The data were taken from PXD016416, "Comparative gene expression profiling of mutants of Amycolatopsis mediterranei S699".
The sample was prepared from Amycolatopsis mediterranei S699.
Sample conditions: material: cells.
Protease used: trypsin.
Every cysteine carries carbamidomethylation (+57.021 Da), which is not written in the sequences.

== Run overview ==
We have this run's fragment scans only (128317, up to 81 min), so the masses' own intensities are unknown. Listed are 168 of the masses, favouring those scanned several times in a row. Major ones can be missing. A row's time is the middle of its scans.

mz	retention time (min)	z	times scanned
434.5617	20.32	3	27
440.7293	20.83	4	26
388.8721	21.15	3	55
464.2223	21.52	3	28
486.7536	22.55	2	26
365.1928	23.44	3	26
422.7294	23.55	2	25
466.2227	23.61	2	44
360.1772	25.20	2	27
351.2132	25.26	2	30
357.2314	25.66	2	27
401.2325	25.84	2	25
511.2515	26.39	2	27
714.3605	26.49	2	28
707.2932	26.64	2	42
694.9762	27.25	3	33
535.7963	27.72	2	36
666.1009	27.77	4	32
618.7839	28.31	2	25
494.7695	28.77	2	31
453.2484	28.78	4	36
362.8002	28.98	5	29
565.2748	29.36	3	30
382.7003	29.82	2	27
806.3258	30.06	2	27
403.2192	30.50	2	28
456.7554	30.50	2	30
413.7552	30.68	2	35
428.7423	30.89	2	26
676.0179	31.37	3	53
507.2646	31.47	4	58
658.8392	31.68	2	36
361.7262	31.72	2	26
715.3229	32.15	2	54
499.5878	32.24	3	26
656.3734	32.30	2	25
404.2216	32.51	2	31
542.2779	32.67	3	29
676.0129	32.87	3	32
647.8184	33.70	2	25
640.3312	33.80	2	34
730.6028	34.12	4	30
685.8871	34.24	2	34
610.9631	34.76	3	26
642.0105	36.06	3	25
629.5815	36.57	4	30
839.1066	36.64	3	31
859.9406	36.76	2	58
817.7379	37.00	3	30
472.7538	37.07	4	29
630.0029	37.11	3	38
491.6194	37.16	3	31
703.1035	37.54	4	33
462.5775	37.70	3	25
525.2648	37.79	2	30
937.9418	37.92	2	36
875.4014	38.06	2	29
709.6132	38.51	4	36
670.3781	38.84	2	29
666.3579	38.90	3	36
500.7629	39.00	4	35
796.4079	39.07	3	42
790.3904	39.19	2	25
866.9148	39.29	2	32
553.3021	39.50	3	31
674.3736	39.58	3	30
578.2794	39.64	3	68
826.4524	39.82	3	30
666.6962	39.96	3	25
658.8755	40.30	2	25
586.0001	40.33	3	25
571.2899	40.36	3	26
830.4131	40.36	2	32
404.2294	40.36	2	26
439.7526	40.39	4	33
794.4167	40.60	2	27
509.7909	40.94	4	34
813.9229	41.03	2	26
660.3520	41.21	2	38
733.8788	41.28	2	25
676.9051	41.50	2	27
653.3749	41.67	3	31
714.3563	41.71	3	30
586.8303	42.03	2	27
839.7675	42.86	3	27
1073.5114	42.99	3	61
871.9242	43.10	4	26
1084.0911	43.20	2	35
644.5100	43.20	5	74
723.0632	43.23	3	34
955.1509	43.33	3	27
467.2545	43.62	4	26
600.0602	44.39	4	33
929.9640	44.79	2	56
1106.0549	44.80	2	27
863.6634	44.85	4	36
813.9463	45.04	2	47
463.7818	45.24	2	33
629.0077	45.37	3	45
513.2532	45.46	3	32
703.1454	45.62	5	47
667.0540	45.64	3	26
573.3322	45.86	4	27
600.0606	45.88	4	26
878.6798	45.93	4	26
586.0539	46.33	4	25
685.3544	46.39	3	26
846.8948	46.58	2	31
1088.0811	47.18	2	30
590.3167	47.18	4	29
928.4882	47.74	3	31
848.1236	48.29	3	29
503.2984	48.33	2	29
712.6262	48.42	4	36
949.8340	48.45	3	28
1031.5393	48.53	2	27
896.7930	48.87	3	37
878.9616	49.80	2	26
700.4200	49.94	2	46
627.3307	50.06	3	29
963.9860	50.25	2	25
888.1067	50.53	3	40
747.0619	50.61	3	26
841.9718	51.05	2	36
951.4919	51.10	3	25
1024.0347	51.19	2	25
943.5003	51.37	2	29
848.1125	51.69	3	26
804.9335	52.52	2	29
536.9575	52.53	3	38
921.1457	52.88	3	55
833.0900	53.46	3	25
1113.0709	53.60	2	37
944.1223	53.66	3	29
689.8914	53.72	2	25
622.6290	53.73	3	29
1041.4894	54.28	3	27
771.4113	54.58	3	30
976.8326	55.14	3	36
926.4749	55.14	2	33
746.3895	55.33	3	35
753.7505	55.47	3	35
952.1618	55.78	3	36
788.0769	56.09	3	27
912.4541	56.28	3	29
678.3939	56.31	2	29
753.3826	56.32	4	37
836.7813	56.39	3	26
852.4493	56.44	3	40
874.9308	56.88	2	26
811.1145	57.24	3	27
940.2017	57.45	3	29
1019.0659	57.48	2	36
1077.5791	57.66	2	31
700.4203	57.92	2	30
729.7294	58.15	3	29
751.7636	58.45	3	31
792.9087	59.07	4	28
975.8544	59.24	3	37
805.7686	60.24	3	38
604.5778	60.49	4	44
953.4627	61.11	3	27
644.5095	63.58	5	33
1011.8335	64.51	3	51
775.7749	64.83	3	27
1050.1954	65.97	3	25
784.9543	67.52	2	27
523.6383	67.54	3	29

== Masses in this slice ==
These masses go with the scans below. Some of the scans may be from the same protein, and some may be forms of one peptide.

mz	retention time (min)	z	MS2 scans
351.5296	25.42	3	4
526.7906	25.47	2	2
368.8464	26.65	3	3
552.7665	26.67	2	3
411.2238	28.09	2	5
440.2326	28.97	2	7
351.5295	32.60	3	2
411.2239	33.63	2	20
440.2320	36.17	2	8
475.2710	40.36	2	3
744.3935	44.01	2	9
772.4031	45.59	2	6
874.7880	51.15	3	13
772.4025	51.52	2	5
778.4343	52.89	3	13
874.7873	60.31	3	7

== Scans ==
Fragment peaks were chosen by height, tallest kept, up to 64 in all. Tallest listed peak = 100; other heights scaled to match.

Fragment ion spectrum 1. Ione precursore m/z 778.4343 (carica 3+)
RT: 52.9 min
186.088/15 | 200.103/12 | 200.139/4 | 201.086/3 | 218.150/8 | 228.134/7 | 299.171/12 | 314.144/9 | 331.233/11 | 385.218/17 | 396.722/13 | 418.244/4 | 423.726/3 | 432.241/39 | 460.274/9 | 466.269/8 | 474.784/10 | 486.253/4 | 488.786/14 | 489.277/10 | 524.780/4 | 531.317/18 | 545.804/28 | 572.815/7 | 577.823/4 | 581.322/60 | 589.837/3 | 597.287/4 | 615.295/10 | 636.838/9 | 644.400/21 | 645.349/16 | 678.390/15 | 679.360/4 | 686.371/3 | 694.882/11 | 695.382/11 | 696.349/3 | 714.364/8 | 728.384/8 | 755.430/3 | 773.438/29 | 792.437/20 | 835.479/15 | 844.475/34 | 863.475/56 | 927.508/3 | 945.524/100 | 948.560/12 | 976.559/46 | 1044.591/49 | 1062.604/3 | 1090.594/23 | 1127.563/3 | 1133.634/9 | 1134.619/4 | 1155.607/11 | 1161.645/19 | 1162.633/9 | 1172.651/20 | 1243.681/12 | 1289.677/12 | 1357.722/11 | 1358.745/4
Ion assignments: 218.150 y2 +AK | 331.233 y3 +L | 460.274 y4 +E | 531.317 y5 +A | 644.400 y6 +L | 773.438 y7 +E | 844.475 y8 +A | 945.524 y9 +T | 1044.591 y10 +V | 1172.651 y11 +Q | 1243.681 y12 +A | 1357.722 y13 +N | 679.360 y13^2 | 385.218 b3 +LDR | 678.390 b6 +PPV | 792.437 b7 +N | 396.722 b7^2 | 863.475 b8 +A | 432.241 b8^2 | 976.559 b9 +L | 488.786 b9^2 | 1090.594 b10 +N | 545.804 b10^2 | 1161.645 b11 +A | 581.322 b11^2 | 1289.677 b12 +Q | 645.349 b12^2 | 694.882 b13^2 +V | 200.139 y2-H2O | 755.430 y7-H2O | 927.508 y9-H2O | 1155.607 y11-NH3 | 577.823 y11-H2O^2 | 423.726 b8-NH3^2 | 572.815 b11-NH3^2 | 636.838 b12-NH3^2 | 686.371 b13-NH3^2 | 835.479 a8 | 948.560 a9 | 1062.604 a10 | 1133.634 a11 | 186.088 internal NA | 200.103 internal AQ | 201.086 internal AE | 228.134 internal LN | 299.171 internal NAL | 314.144 internal NAQ | 695.382 b13^2 M+1
Candidate: LDRPPVNALNAQVTAELAELAK [confident]

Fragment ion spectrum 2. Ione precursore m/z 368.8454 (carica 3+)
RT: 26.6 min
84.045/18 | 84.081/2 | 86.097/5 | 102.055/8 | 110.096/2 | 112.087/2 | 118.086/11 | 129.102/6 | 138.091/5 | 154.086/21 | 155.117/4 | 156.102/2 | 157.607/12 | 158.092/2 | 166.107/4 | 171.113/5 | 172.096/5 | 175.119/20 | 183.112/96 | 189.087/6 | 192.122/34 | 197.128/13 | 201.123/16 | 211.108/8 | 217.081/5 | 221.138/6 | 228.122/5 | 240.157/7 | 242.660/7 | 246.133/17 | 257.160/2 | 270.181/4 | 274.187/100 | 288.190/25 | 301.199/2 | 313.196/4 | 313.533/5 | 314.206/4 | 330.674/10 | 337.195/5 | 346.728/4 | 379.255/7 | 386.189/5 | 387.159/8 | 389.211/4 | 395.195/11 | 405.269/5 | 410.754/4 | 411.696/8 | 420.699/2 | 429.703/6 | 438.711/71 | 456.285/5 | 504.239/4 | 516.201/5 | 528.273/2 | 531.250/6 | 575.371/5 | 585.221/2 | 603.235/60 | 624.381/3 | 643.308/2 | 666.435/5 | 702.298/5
Ion assignments: 175.119 y1 +R | 274.187 y2 +V | 389.211 y3 +D | 504.239 y4 +D | 330.674 y5^2 +R | 395.195 y6^2 +E | 438.711 y7^2 +S | 158.092 y1-NH3 | 257.160 y2-NH3 | 643.308 y5-NH3 | 386.189 y6-H2O^2 | 429.703 y7-H2O^2 | 211.108 b2-H2O | 102.055 a1 | 201.123 a2 | 387.159 internal RDD | 516.201 internal ERDD | 84.045 E-H2O immonium | 112.087 R-NH3 immonium
Candidate: EVSERDDVR [probable]

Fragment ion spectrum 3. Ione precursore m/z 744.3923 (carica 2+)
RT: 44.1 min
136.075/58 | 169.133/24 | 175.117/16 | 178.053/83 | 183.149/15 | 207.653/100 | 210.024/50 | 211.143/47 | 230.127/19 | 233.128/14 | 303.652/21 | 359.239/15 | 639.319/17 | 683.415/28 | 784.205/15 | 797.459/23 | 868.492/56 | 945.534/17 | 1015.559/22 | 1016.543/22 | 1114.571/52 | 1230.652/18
Ion assignments: 175.117 y1 +R | 359.239 y3 +AL | 683.415 y7 | 797.459 y8 +N | 868.492 y9 +A | 1015.559 y10 +F | 1230.652 y12 +SQ | 230.127 a2
Candidate: WASQFANGPAVALR [confident]

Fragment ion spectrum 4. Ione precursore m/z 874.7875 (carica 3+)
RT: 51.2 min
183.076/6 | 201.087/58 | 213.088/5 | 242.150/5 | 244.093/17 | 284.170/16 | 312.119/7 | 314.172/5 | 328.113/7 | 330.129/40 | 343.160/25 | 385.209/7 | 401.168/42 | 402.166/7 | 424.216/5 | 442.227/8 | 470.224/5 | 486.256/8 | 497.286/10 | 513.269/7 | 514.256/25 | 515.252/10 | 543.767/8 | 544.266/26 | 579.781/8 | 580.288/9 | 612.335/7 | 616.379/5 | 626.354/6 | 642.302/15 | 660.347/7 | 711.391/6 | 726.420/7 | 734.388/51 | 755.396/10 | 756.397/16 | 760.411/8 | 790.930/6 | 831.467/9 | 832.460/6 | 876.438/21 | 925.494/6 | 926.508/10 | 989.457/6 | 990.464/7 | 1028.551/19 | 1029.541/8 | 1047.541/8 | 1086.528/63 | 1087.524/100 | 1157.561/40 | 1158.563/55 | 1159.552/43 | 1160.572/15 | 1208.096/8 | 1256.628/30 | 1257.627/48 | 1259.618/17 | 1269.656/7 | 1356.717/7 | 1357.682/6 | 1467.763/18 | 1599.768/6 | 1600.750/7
Ion assignments: 284.170 y2 +HK | 497.286 y5 +AAA | 660.347 y6 +Y | 989.457 y9 +DDV | 1086.528 y10 +P | 543.767 y10^2 | 1157.561 y11 +A | 1256.628 y12 +V | 201.087 b2 +AE | 330.129 b3 +E | 401.168 b4 +A | 514.256 b5 +L | 642.302 b6 +Q | 755.396 b7 +L | 925.494 b9 +GI | 183.076 b2-H2O | 312.119 b3-H2O | 486.256 a5 | 314.172 internal EAL | 328.113 internal PDD | 343.160 internal VDQ | 385.209 internal GIVD | 442.227 internal EALQ | 990.464 y9 M+1 | 1158.563 y11 M+1
Candidate: AEEALQLGIVDQVVAPDDVYAAAHK [confident]

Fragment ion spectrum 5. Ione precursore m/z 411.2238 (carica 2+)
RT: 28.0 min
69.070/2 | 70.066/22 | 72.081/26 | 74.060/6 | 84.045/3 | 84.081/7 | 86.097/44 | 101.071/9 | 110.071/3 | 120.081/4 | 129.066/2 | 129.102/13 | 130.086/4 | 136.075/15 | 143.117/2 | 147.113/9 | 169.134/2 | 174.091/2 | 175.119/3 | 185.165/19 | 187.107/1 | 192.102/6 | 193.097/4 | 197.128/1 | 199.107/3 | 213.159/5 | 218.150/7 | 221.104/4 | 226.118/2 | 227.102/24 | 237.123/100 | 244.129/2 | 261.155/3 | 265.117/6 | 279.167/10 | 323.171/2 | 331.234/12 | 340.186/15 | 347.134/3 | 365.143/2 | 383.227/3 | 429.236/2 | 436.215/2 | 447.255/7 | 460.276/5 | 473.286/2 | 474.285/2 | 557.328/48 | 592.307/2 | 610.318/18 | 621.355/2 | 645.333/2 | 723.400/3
Ion assignments: 147.113 y1 +K | 218.150 y2 +A | 331.234 y3 +I | 460.276 y4 +E | 557.328 y5 +P | 279.167 y5^2 | 265.117 b2 +TY | 129.102 y1-H2O | 130.086 y1-NH3 | 74.060 a1 | 237.123 a2 | 199.107 internal PE-CO | 227.102 internal PE | 340.186 internal PEI | 70.066 P immonium | 84.045 E-H2O immonium | 84.081 K-NH3 immonium | 86.097 L/I immonium | 136.075 Y immonium
Candidate: TYPEIAK [confident]

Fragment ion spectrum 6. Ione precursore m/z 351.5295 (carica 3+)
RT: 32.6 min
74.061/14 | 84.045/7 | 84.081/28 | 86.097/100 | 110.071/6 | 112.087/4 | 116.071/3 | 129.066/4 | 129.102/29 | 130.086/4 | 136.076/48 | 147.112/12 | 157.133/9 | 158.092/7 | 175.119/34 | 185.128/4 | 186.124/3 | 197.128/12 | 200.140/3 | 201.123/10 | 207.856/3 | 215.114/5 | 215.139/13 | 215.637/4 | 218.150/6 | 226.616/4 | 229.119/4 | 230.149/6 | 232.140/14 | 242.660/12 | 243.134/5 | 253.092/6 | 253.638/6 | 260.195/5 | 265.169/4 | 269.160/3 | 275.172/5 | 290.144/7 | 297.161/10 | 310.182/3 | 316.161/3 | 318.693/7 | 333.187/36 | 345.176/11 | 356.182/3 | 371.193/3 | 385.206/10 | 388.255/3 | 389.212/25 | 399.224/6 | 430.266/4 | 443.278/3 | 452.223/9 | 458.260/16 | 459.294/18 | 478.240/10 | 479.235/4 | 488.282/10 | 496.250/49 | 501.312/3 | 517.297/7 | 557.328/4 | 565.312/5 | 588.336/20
Ion assignments: 175.119 y1 +R | 232.140 y2 +G | 333.187 y3 +T | 496.250 y4 +Y | 230.149 b2 +TK | 345.176 b3 +D | 458.260 b4 +I | 557.328 b5 +V | 158.092 y1-NH3 | 215.114 y2-NH3 | 316.161 y3-NH3 | 478.240 y4-H2O | 74.061 a1 | 430.266 a4 | 201.123 internal DI-CO | 229.119 internal DI | 84.081 K-NH3 immonium | 86.097 L/I immonium | 112.087 R-NH3 immonium | 136.076 Y immonium
Candidate: TKDIVYTGR [confident]

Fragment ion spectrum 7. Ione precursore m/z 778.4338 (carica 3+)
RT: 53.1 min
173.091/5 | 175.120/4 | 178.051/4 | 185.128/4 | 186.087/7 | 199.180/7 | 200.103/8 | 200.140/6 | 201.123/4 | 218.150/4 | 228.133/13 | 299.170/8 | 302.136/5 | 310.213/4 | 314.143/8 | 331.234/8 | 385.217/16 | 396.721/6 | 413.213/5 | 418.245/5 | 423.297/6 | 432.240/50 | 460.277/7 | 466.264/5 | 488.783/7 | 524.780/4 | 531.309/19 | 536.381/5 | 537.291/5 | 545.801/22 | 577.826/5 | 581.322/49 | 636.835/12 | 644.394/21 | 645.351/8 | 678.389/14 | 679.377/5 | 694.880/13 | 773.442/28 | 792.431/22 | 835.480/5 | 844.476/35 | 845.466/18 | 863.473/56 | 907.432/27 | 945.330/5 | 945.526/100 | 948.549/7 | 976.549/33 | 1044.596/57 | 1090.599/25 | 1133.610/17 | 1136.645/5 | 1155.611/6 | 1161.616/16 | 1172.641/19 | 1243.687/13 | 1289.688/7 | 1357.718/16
Same precursor as scan 1 and at about the same time. The peaks in common include scan 1's y7, y8, y9, y10, y11, y12, y13 and y13^2.
Ion assignments: 218.150 y2 +AK | 331.234 y3 +L | 460.277 y4 +E | 531.309 y5 +A | 644.394 y6 +L | 773.442 y7 +E | 844.476 y8 +A | 945.526 y9 +T | 1044.596 y10 +V | 1172.641 y11 +Q | 1243.687 y12 +A | 1357.718 y13 +N | 679.377 y13^2 | 385.217 b3 +LDR | 678.389 b6 +PPV | 792.431 b7 +N | 396.721 b7^2 | 863.473 b8 +A | 432.240 b8^2 | 976.549 b9 +L | 488.783 b9^2 | 1090.599 b10 +N | 545.801 b10^2 | 1161.616 b11 +A | 581.322 b11^2 | 1289.688 b12 +Q | 645.351 b12^2 | 694.880 b13^2 +V | 845.466 b16^2 +TAE | 200.140 y2-H2O | 1155.611 y11-NH3 | 577.826 y11-H2O^2 | 537.291 b10-NH3^2 | 636.835 b12-NH3^2 | 201.123 a2 | 835.480 a8 | 173.091 internal TA | 185.128 internal AL | 186.087 internal NA | 200.103 internal AQ | 228.133 internal LN | 299.170 internal NAL | 302.136 internal TAE | 314.143 internal NAQ | 413.213 internal NALN
Candidate: LDRPPVNALNAQVTAELAELAK [confident]

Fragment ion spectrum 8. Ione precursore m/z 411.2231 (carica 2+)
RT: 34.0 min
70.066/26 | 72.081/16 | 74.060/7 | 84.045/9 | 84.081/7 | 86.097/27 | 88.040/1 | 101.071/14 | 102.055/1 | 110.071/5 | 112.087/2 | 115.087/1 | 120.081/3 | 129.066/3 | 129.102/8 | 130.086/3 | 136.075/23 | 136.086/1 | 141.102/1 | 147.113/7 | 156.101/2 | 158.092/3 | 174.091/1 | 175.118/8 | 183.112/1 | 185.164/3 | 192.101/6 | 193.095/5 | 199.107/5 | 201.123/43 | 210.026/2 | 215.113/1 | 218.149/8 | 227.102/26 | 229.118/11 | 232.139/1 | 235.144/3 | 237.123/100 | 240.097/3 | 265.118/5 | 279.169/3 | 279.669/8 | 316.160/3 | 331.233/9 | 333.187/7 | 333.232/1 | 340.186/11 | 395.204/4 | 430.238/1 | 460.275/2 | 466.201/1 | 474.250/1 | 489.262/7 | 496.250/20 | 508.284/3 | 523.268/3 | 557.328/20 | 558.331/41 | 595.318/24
The same precursor as scan 5, but 6 min later. Shared peaks include scan 5's b2, y1, y2, y3, y4, y5 and y5^2.
Ion assignments: 147.113 y1 +K | 218.149 y2 +A | 331.233 y3 +I | 460.275 y4 +E | 557.328 y5 +P | 279.169 y5^2 | 265.118 b2 +TY | 129.102 y1-H2O | 130.086 y1-NH3 | 201.123 y2-NH3 | 74.060 a1 | 237.123 a2 | 199.107 internal PE-CO | 227.102 internal PE | 340.186 internal PEI | 70.066 P immonium | 84.045 E-H2O immonium | 84.081 K-NH3 immonium | 86.097 L/I immonium | 102.055 E immonium | 136.075 Y immonium
Candidate: TYPEIAK [confident]

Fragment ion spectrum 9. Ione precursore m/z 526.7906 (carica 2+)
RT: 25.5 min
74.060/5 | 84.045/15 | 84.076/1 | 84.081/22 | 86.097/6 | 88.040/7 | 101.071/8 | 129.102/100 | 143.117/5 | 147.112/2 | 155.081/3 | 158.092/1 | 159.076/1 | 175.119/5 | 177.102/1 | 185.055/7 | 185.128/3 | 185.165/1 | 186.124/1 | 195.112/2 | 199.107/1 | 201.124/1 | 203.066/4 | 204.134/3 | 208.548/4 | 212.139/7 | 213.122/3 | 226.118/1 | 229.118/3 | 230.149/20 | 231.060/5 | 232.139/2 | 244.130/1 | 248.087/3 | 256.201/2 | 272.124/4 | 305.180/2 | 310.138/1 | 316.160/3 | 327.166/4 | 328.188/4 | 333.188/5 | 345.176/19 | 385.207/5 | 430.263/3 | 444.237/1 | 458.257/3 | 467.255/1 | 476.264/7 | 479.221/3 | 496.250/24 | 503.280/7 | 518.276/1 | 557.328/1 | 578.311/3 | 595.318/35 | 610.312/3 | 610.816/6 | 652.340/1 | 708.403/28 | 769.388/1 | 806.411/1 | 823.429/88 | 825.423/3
The same neutral mass as scan 6, at another charge, but 7 min earlier. The peaks in common include scan 6's b2, b3, b4, b5, y1, y2, y3 and y4.
Ion assignments: 175.119 y1 +R | 232.139 y2 +G | 333.188 y3 +T | 496.250 y4 +Y | 595.318 y5 +V | 708.403 y6 +I | 823.429 y7 +D | 476.264 y8^2 +K | 230.149 b2 +TK | 345.176 b3 +D | 458.257 b4 +I | 557.328 b5 +V | 158.092 y1-NH3 | 316.160 y3-NH3 | 479.221 y4-NH3 | 467.255 y8-H2O^2 | 212.139 b2-H2O | 213.122 b2-NH3 | 327.166 b3-H2O | 74.060 a1 | 430.263 a4 | 518.276 precursor-NH3^2 | 159.076 internal TG | 201.124 internal DI-CO | 229.118 internal DI | 244.130 internal KD | 328.188 internal DIV | 84.081 K-NH3 immonium | 86.097 L/I immonium | 88.040 D immonium
Candidate: TKDIVYTGR [confident]

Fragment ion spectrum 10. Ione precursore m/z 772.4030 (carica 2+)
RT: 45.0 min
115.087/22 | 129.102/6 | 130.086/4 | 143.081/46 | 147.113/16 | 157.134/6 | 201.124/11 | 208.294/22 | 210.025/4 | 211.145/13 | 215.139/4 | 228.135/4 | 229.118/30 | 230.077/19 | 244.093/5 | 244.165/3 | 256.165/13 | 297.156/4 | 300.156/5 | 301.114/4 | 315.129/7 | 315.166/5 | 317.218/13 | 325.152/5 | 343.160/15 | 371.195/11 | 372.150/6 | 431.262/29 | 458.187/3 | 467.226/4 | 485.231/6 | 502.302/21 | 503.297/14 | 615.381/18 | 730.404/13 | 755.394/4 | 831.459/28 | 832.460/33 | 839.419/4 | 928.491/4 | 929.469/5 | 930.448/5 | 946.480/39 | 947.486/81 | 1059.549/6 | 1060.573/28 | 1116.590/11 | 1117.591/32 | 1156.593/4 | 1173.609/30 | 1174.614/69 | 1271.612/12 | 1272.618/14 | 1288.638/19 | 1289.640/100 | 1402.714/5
Ion assignments: 147.113 y1 +K | 317.218 y3 +GL | 431.262 y4 +N | 502.302 y5 +A | 615.381 y6 +L | 730.404 y7 +D | 831.459 y8 +T | 946.480 y9 +D | 1116.590 y11 +GL | 1173.609 y12 +G | 1288.638 y13 +D | 143.081 b2 +AA | 256.165 b3 +I | 371.195 b4 +D | 485.231 b6 +GG | 129.102 y1-H2O | 130.086 y1-NH3 | 929.469 y9-NH3 | 1156.593 y12-NH3 | 1271.612 y13-NH3 | 467.226 b6-H2O | 115.087 a2 | 228.135 internal GGL | 230.077 internal DGG | 300.156 internal AID | 343.160 internal IDGG | 1272.618 y13-NH3 M+1
Candidate: AAIDGGLDTDLANGLK [confident]

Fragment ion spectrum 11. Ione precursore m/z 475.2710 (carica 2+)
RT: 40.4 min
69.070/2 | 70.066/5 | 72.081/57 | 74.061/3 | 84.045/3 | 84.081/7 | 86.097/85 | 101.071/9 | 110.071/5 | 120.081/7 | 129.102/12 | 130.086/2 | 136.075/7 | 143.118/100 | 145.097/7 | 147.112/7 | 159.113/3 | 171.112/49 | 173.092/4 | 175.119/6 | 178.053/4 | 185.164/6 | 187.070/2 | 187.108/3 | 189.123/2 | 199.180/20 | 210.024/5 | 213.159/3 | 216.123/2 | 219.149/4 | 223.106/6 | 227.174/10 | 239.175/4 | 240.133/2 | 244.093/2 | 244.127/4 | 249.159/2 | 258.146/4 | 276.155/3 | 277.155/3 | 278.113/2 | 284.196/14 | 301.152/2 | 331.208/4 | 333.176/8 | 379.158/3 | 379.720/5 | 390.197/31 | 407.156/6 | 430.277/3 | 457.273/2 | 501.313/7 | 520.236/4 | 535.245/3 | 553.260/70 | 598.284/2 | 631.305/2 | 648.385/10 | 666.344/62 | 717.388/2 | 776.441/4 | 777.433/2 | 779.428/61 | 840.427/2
Ion assignments: 147.112 y1 +K | 276.155 y2 +E | 333.176 y3 +G | 390.197 y4 +G | 553.260 y5 +Y | 666.344 y6 +L | 779.428 y7 +I | 171.112 b2 +AV | 284.196 b3 +I | 129.102 y1-H2O | 130.086 y1-NH3 | 258.146 y2-H2O | 535.245 y5-H2O | 143.118 a2 | 185.164 internal VI-CO | 187.070 internal GE | 199.180 internal IL-CO | 213.159 internal VI | 227.174 internal IL | 244.093 internal GGE | 249.159 internal LY-CO | 277.155 internal LY | 278.113 internal YGG | 407.156 internal YGGE | 72.081 V immonium | 84.045 E-H2O immonium | 84.081 K-NH3 immonium | 86.097 L/I immonium | 136.075 Y immonium
Candidate: AVILYGGEK [confident]

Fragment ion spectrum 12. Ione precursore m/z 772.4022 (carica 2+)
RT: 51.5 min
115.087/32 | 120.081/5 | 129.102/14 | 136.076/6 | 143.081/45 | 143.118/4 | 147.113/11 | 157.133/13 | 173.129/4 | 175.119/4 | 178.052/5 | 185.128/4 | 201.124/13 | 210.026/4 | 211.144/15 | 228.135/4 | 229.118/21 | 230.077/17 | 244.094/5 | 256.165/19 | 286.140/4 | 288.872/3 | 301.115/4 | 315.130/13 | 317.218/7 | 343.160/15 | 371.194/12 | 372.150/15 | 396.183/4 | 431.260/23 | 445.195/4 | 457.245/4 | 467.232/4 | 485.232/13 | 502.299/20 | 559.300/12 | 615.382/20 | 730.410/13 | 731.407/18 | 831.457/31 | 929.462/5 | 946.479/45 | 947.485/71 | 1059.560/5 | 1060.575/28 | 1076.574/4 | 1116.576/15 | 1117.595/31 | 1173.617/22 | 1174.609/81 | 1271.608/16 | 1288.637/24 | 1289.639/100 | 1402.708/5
Same precursor as scan 10, but 7 min later. Shared peaks include that scan's y5, y6, y7, y8, y9, y11, y12 and y13.
Ion assignments: 147.113 y1 +K | 317.218 y3 +GL | 431.260 y4 +N | 502.299 y5 +A | 615.382 y6 +L | 730.410 y7 +D | 831.457 y8 +T | 946.479 y9 +D | 1059.560 y10 +L | 1116.576 y11 +G | 1173.617 y12 +G | 1288.637 y13 +D | 143.081 b2 +AA | 256.165 b3 +I | 371.194 b4 +D | 485.232 b6 +GG | 129.102 y1-H2O | 929.462 y9-NH3 | 1271.608 y13-NH3 | 115.087 a2 | 157.133 internal AI-CO | 185.128 internal AI | 201.124 internal ID-CO | 228.135 internal GGL | 229.118 internal ID | 230.077 internal DGG | 286.140 internal IDG | 343.160 internal IDGG | 445.195 internal LDTD
Candidate: AAIDGGLDTDLANGLK [confident]

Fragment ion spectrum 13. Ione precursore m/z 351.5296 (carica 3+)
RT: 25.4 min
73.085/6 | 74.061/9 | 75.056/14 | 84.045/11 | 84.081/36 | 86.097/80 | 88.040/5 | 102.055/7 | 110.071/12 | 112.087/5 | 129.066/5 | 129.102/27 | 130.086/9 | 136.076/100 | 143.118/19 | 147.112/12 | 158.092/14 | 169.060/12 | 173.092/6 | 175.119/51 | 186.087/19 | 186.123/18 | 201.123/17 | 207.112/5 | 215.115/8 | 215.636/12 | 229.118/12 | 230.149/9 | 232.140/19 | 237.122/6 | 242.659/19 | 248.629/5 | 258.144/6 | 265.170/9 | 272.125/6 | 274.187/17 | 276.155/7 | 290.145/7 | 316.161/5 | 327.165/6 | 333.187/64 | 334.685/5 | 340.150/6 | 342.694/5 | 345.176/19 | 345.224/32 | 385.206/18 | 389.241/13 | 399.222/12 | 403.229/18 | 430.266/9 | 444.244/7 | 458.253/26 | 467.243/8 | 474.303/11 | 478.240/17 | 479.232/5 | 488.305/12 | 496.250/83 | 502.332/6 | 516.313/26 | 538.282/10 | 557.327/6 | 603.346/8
The same precursor as scan 6, but 7 min earlier. Shared peaks include that scan's b2, b3, b5, y1, y2, y3 and y4.
Ion assignments: 175.119 y1 +R | 232.140 y2 +G | 333.187 y3 +T | 496.250 y4 +Y | 248.629 y4^2 | 230.149 b2 +TK | 345.176 b3 +D | 173.092 b3^2 | 557.327 b5 +IV | 158.092 y1-NH3 | 215.115 y2-NH3 | 316.161 y3-NH3 | 478.240 y4-H2O | 327.165 b3-H2O | 74.061 a1 | 201.123 internal DI-CO | 229.118 internal DI | 84.081 K-NH3 immonium | 86.097 L/I immonium | 88.040 D immonium | 112.087 R-NH3 immonium | 136.076 Y immonium
Candidate: TKDIVYTGR [confident]

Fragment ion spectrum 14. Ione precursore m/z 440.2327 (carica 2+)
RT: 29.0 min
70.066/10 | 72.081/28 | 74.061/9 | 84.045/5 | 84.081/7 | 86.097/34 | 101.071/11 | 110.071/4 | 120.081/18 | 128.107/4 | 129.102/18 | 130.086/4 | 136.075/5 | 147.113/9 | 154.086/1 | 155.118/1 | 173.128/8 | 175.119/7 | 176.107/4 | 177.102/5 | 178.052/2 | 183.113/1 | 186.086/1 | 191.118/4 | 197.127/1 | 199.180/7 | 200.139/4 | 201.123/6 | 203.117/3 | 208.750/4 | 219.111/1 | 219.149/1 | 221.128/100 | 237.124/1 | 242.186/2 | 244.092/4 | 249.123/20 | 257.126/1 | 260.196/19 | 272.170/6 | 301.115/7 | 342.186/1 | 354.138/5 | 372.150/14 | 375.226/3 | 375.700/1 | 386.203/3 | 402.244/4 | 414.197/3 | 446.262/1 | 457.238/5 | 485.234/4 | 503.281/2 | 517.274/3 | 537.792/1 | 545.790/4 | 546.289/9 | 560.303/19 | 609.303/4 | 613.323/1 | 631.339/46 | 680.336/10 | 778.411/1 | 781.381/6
Ion assignments: 147.113 y1 +K | 260.196 y2 +I | 375.226 y3 +D | 446.262 y4 +A | 503.281 y5 +G | 560.303 y6 +G | 631.339 y7 +A | 778.411 y8 +F | 249.123 b2 +TF | 129.102 y1-H2O | 130.086 y1-NH3 | 242.186 y2-H2O | 613.323 y7-H2O | 74.061 a1 | 221.128 a2 | 186.086 internal AGG | 191.118 internal FA-CO | 219.111 internal FA | 244.092 internal GAD | 257.126 internal AGGA | 301.115 internal GGAD | 84.081 K-NH3 immonium | 86.097 L/I immonium | 120.081 F immonium
Candidate: TFAGGADIK [confident]

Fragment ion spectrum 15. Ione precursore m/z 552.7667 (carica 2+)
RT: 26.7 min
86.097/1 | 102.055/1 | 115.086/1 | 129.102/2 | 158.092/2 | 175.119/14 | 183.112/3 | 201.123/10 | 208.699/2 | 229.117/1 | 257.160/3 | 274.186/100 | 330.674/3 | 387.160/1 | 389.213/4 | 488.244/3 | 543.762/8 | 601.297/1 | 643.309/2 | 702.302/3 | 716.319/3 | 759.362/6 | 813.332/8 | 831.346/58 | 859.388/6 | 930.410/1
The same neutral mass as scan 2, at another charge and at about the same time. Shared peaks include that scan's y1, y2, y3 and y5^2.
Ion assignments: 175.119 y1 +R | 274.186 y2 +V | 389.213 y3 +D | 330.674 y5^2 +RD | 488.244 y8^2 +VSE | 229.117 b2 +EV | 601.297 b5 +SER | 716.319 b6 +D | 831.346 b7 +D | 930.410 b8 +V | 158.092 y1-NH3 | 257.160 y2-NH3 | 643.309 y5-NH3 | 859.388 y7-NH3 | 813.332 b7-H2O | 102.055 a1 | 201.123 a2 | 543.762 precursor-H2O^2 | 387.160 internal RDD
Candidate: EVSERDDVR [confident]

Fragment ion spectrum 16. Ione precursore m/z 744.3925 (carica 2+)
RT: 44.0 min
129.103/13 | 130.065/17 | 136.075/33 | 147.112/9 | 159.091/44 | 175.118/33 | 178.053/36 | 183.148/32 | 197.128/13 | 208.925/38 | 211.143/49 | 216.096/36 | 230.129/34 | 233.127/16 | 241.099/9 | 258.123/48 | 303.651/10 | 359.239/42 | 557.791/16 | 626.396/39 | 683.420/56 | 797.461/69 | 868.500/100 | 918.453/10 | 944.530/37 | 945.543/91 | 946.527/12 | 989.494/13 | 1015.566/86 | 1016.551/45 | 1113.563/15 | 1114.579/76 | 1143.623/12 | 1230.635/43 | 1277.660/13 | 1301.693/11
Same precursor as scan 3 and at about the same time. The peaks in common include that scan's y1, y3, y7, y8, y9 and y10.
Ion assignments: 175.118 y1 +R | 359.239 y3 +AL | 626.396 y6 +PAV | 683.420 y7 +G | 797.461 y8 +N | 868.500 y9 +A | 1015.566 y10 +F | 1143.623 y11 +Q | 1301.693 y13 +AS | 258.123 b2 +WA | 230.129 a2 | 216.096 internal SQ | 159.091 W immonium
Candidate: WASQFANGPAVALR [confident]

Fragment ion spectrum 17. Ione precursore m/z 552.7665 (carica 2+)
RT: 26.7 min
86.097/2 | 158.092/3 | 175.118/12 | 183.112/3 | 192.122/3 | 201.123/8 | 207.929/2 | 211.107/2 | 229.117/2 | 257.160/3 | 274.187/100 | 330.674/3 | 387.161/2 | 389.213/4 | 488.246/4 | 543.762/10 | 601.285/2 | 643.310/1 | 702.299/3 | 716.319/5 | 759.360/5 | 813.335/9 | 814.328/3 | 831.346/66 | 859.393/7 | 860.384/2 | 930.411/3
Same precursor as scan 15 and at about the same time. The peaks in common include that scan's b6, b7, b8, y1, y2, y3, y5^2 and y8^2.
Ion assignments: 175.118 y1 +R | 274.187 y2 +V | 389.213 y3 +D | 330.674 y5^2 +RD | 488.246 y8^2 +VSE | 229.117 b2 +EV | 716.319 b6 | 831.346 b7 +D | 930.411 b8 +V | 158.092 y1-NH3 | 257.160 y2-NH3 | 643.310 y5-NH3 | 859.393 y7-NH3 | 211.107 b2-H2O | 813.335 b7-H2O | 201.123 a2 | 543.762 precursor-H2O^2 | 387.161 internal RDD
Candidate: EVSERDDVR [confident]

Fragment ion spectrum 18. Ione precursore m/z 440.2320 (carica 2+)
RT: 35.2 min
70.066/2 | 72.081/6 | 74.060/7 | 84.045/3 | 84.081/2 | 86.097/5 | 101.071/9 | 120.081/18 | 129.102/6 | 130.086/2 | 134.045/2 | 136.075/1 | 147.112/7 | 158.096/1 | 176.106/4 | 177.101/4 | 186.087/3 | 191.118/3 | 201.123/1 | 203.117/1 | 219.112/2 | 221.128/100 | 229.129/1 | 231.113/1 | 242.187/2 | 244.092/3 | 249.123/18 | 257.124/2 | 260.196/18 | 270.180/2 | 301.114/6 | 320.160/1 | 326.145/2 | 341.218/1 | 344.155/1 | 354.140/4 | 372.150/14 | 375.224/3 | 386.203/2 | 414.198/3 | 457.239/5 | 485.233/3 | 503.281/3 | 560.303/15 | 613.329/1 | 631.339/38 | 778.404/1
The same precursor as scan 14, but 6 min later. The peaks in common include that scan's b2, y1, y2, y3, y5, y6, y7 and y8.
Ion assignments: 147.112 y1 +K | 260.196 y2 +I | 375.224 y3 +D | 503.281 y5 +GA | 560.303 y6 +G | 631.339 y7 +A | 778.404 y8 +F | 249.123 b2 +TF | 320.160 b3 +A | 129.102 y1-H2O | 130.086 y1-NH3 | 242.187 y2-H2O | 613.329 y7-H2O | 231.113 b2-H2O | 74.060 a1 | 221.128 a2 | 186.087 internal AGG | 191.118 internal FA-CO | 219.112 internal FA | 244.092 internal GAD | 257.124 internal AGGA | 301.114 internal GGAD | 84.081 K-NH3 immonium | 86.097 L/I immonium | 120.081 F immonium
Candidate: TFAGGADIK [confident]

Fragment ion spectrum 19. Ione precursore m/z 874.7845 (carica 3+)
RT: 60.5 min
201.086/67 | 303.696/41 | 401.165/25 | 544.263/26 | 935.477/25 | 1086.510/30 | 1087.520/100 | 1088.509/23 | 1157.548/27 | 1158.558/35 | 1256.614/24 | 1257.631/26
The same precursor as scan 4, but 9 min later. The peaks in common include that scan's b2, b4, y10, y11 and y12.
Ion assignments: 1086.510 y10 | 1157.548 y11 +A | 1256.614 y12 +V | 201.086 b2 +AE | 401.165 b4 +EA | 1158.558 y11 M+1
Candidate: AEEALQLGIVDQVVAPDDVYAAAHK [possible]

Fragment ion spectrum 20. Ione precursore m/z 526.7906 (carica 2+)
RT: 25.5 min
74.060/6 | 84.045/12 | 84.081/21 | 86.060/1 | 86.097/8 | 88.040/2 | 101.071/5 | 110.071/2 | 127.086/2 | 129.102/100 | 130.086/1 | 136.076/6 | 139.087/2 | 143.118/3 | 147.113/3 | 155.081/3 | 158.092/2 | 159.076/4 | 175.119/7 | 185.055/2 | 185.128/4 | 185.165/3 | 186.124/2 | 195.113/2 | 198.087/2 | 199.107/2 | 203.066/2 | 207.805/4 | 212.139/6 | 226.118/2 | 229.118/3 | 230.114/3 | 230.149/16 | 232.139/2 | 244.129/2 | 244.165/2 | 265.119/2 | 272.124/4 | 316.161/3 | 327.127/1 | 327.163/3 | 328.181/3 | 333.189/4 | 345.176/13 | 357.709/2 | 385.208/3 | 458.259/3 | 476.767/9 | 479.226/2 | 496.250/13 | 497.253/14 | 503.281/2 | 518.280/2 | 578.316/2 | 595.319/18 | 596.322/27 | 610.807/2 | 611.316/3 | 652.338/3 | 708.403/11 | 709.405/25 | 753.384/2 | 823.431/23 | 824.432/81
Same precursor as scan 9 and at about the same time. Shared peaks include that scan's b4, y1, y2, y3, y4, y5, y6 and y7.
Ion assignments: 175.119 y1 +R | 232.139 y2 +G | 333.189 y3 +T | 496.250 y4 +Y | 595.319 y5 +V | 708.403 y6 +I | 823.431 y7 +D | 230.149 b2 +TK | 345.176 b3 +D | 458.259 b4 +I | 158.092 y1-NH3 | 316.161 y3-NH3 | 479.226 y4-NH3 | 212.139 b2-H2O | 327.163 b3-H2O | 74.060 a1 | 518.280 precursor-NH3^2 | 84.081 K-NH3 immonium | 86.097 L/I immonium | 88.040 D immonium | 136.076 Y immonium
Candidate: TKDIVYTGR [confident]

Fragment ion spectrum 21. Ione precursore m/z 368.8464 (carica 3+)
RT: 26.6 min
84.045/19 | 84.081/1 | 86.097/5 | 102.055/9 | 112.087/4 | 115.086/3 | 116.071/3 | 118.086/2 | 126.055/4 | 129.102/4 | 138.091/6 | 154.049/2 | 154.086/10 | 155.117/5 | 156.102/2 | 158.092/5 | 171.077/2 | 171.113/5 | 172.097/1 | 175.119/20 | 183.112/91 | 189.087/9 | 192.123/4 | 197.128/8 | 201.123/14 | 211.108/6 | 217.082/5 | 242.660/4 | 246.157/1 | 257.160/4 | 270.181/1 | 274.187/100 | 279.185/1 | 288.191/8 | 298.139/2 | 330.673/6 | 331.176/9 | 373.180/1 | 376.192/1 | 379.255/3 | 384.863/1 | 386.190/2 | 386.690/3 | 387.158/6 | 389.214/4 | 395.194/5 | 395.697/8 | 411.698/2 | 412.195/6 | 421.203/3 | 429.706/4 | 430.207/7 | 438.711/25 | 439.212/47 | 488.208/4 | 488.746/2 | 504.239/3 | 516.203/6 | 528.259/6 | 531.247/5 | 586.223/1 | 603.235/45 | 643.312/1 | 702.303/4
The same neutral mass as scan 17, at another charge and at about the same time. The peaks in common include scan 17's y1, y2, y3 and y5^2.
Ion assignments: 175.119 y1 +R | 274.187 y2 +V | 389.214 y3 +D | 504.239 y4 +D | 330.673 y5^2 +R | 395.194 y6^2 +E | 438.711 y7^2 +S | 158.092 y1-NH3 | 257.160 y2-NH3 | 643.312 y5-NH3 | 386.190 y6-H2O^2 | 429.706 y7-H2O^2 | 211.108 b2-H2O | 298.139 b3-H2O | 102.055 a1 | 201.123 a2 | 373.180 internal SER | 387.158 internal RDD | 488.208 internal SERD | 516.203 internal ERDD | 84.045 E-H2O immonium | 112.087 R-NH3 immonium
Candidate: EVSERDDVR [confident]

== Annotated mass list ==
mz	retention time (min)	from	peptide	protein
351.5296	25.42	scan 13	TKDIVYTGR	enoyl-CoA hydratase (A0A9R0NT39)
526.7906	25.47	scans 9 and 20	TKDIVYTGR	enoyl-CoA hydratase (A0A9R0NT39)
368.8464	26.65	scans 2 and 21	EVSERDDVR	enoyl-CoA hydratase (A0A9R0NT39)
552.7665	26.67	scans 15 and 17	EVSERDDVR	enoyl-CoA hydratase (A0A9R0NT39)
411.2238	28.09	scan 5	TYPEIAK	enoyl-CoA hydratase (A0A9R0NT39)
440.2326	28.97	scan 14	TFAGGADIK	enoyl-CoA hydratase (A0A9R0NT39)
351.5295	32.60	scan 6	TKDIVYTGR	enoyl-CoA hydratase (A0A9R0NT39)
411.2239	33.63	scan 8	TYPEIAK	enoyl-CoA hydratase (A0A9R0NT39)
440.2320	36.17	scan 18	TFAGGADIK	enoyl-CoA hydratase (A0A9R0NT39)
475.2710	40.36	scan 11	AVILYGGEK	enoyl-CoA hydratase (A0A9R0NT39)
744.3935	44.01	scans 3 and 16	WASQFANGPAVALR	enoyl-CoA hydratase (A0A9R0NT39)
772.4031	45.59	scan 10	AAIDGGLDTDLANGLK	enoyl-CoA hydratase (A0A9R0NT39)
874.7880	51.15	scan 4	AEEALQLGIVDQVVAPDDVYAAAHK	enoyl-CoA hydratase (A0A9R0NT39)
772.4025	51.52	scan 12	AAIDGGLDTDLANGLK	enoyl-CoA hydratase (A0A9R0NT39)
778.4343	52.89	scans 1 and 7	LDRPPVNALNAQVTAELAELAK	enoyl-CoA hydratase (A0A9R0NT39)
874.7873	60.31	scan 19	AEEALQLGIVDQVVAPDDVYAAAHK (uncertain)	enoyl-CoA hydratase (A0A9R0NT39), if the peptide is right

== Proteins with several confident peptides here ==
- Scans 1, 2, 3, 4, 5, 6, 7, 8, 9, 10, 11, 12, 13, 14, 15, 16, 17, 18, 20 and 21: 9 peptides of enoyl-CoA hydratase (RAM_08195, A0A9R0NT39). These scans cover residues 18-66, 72-78, 155-163, 167-205 and 209-224 of its 259 residues. Scan 19 may belong here too.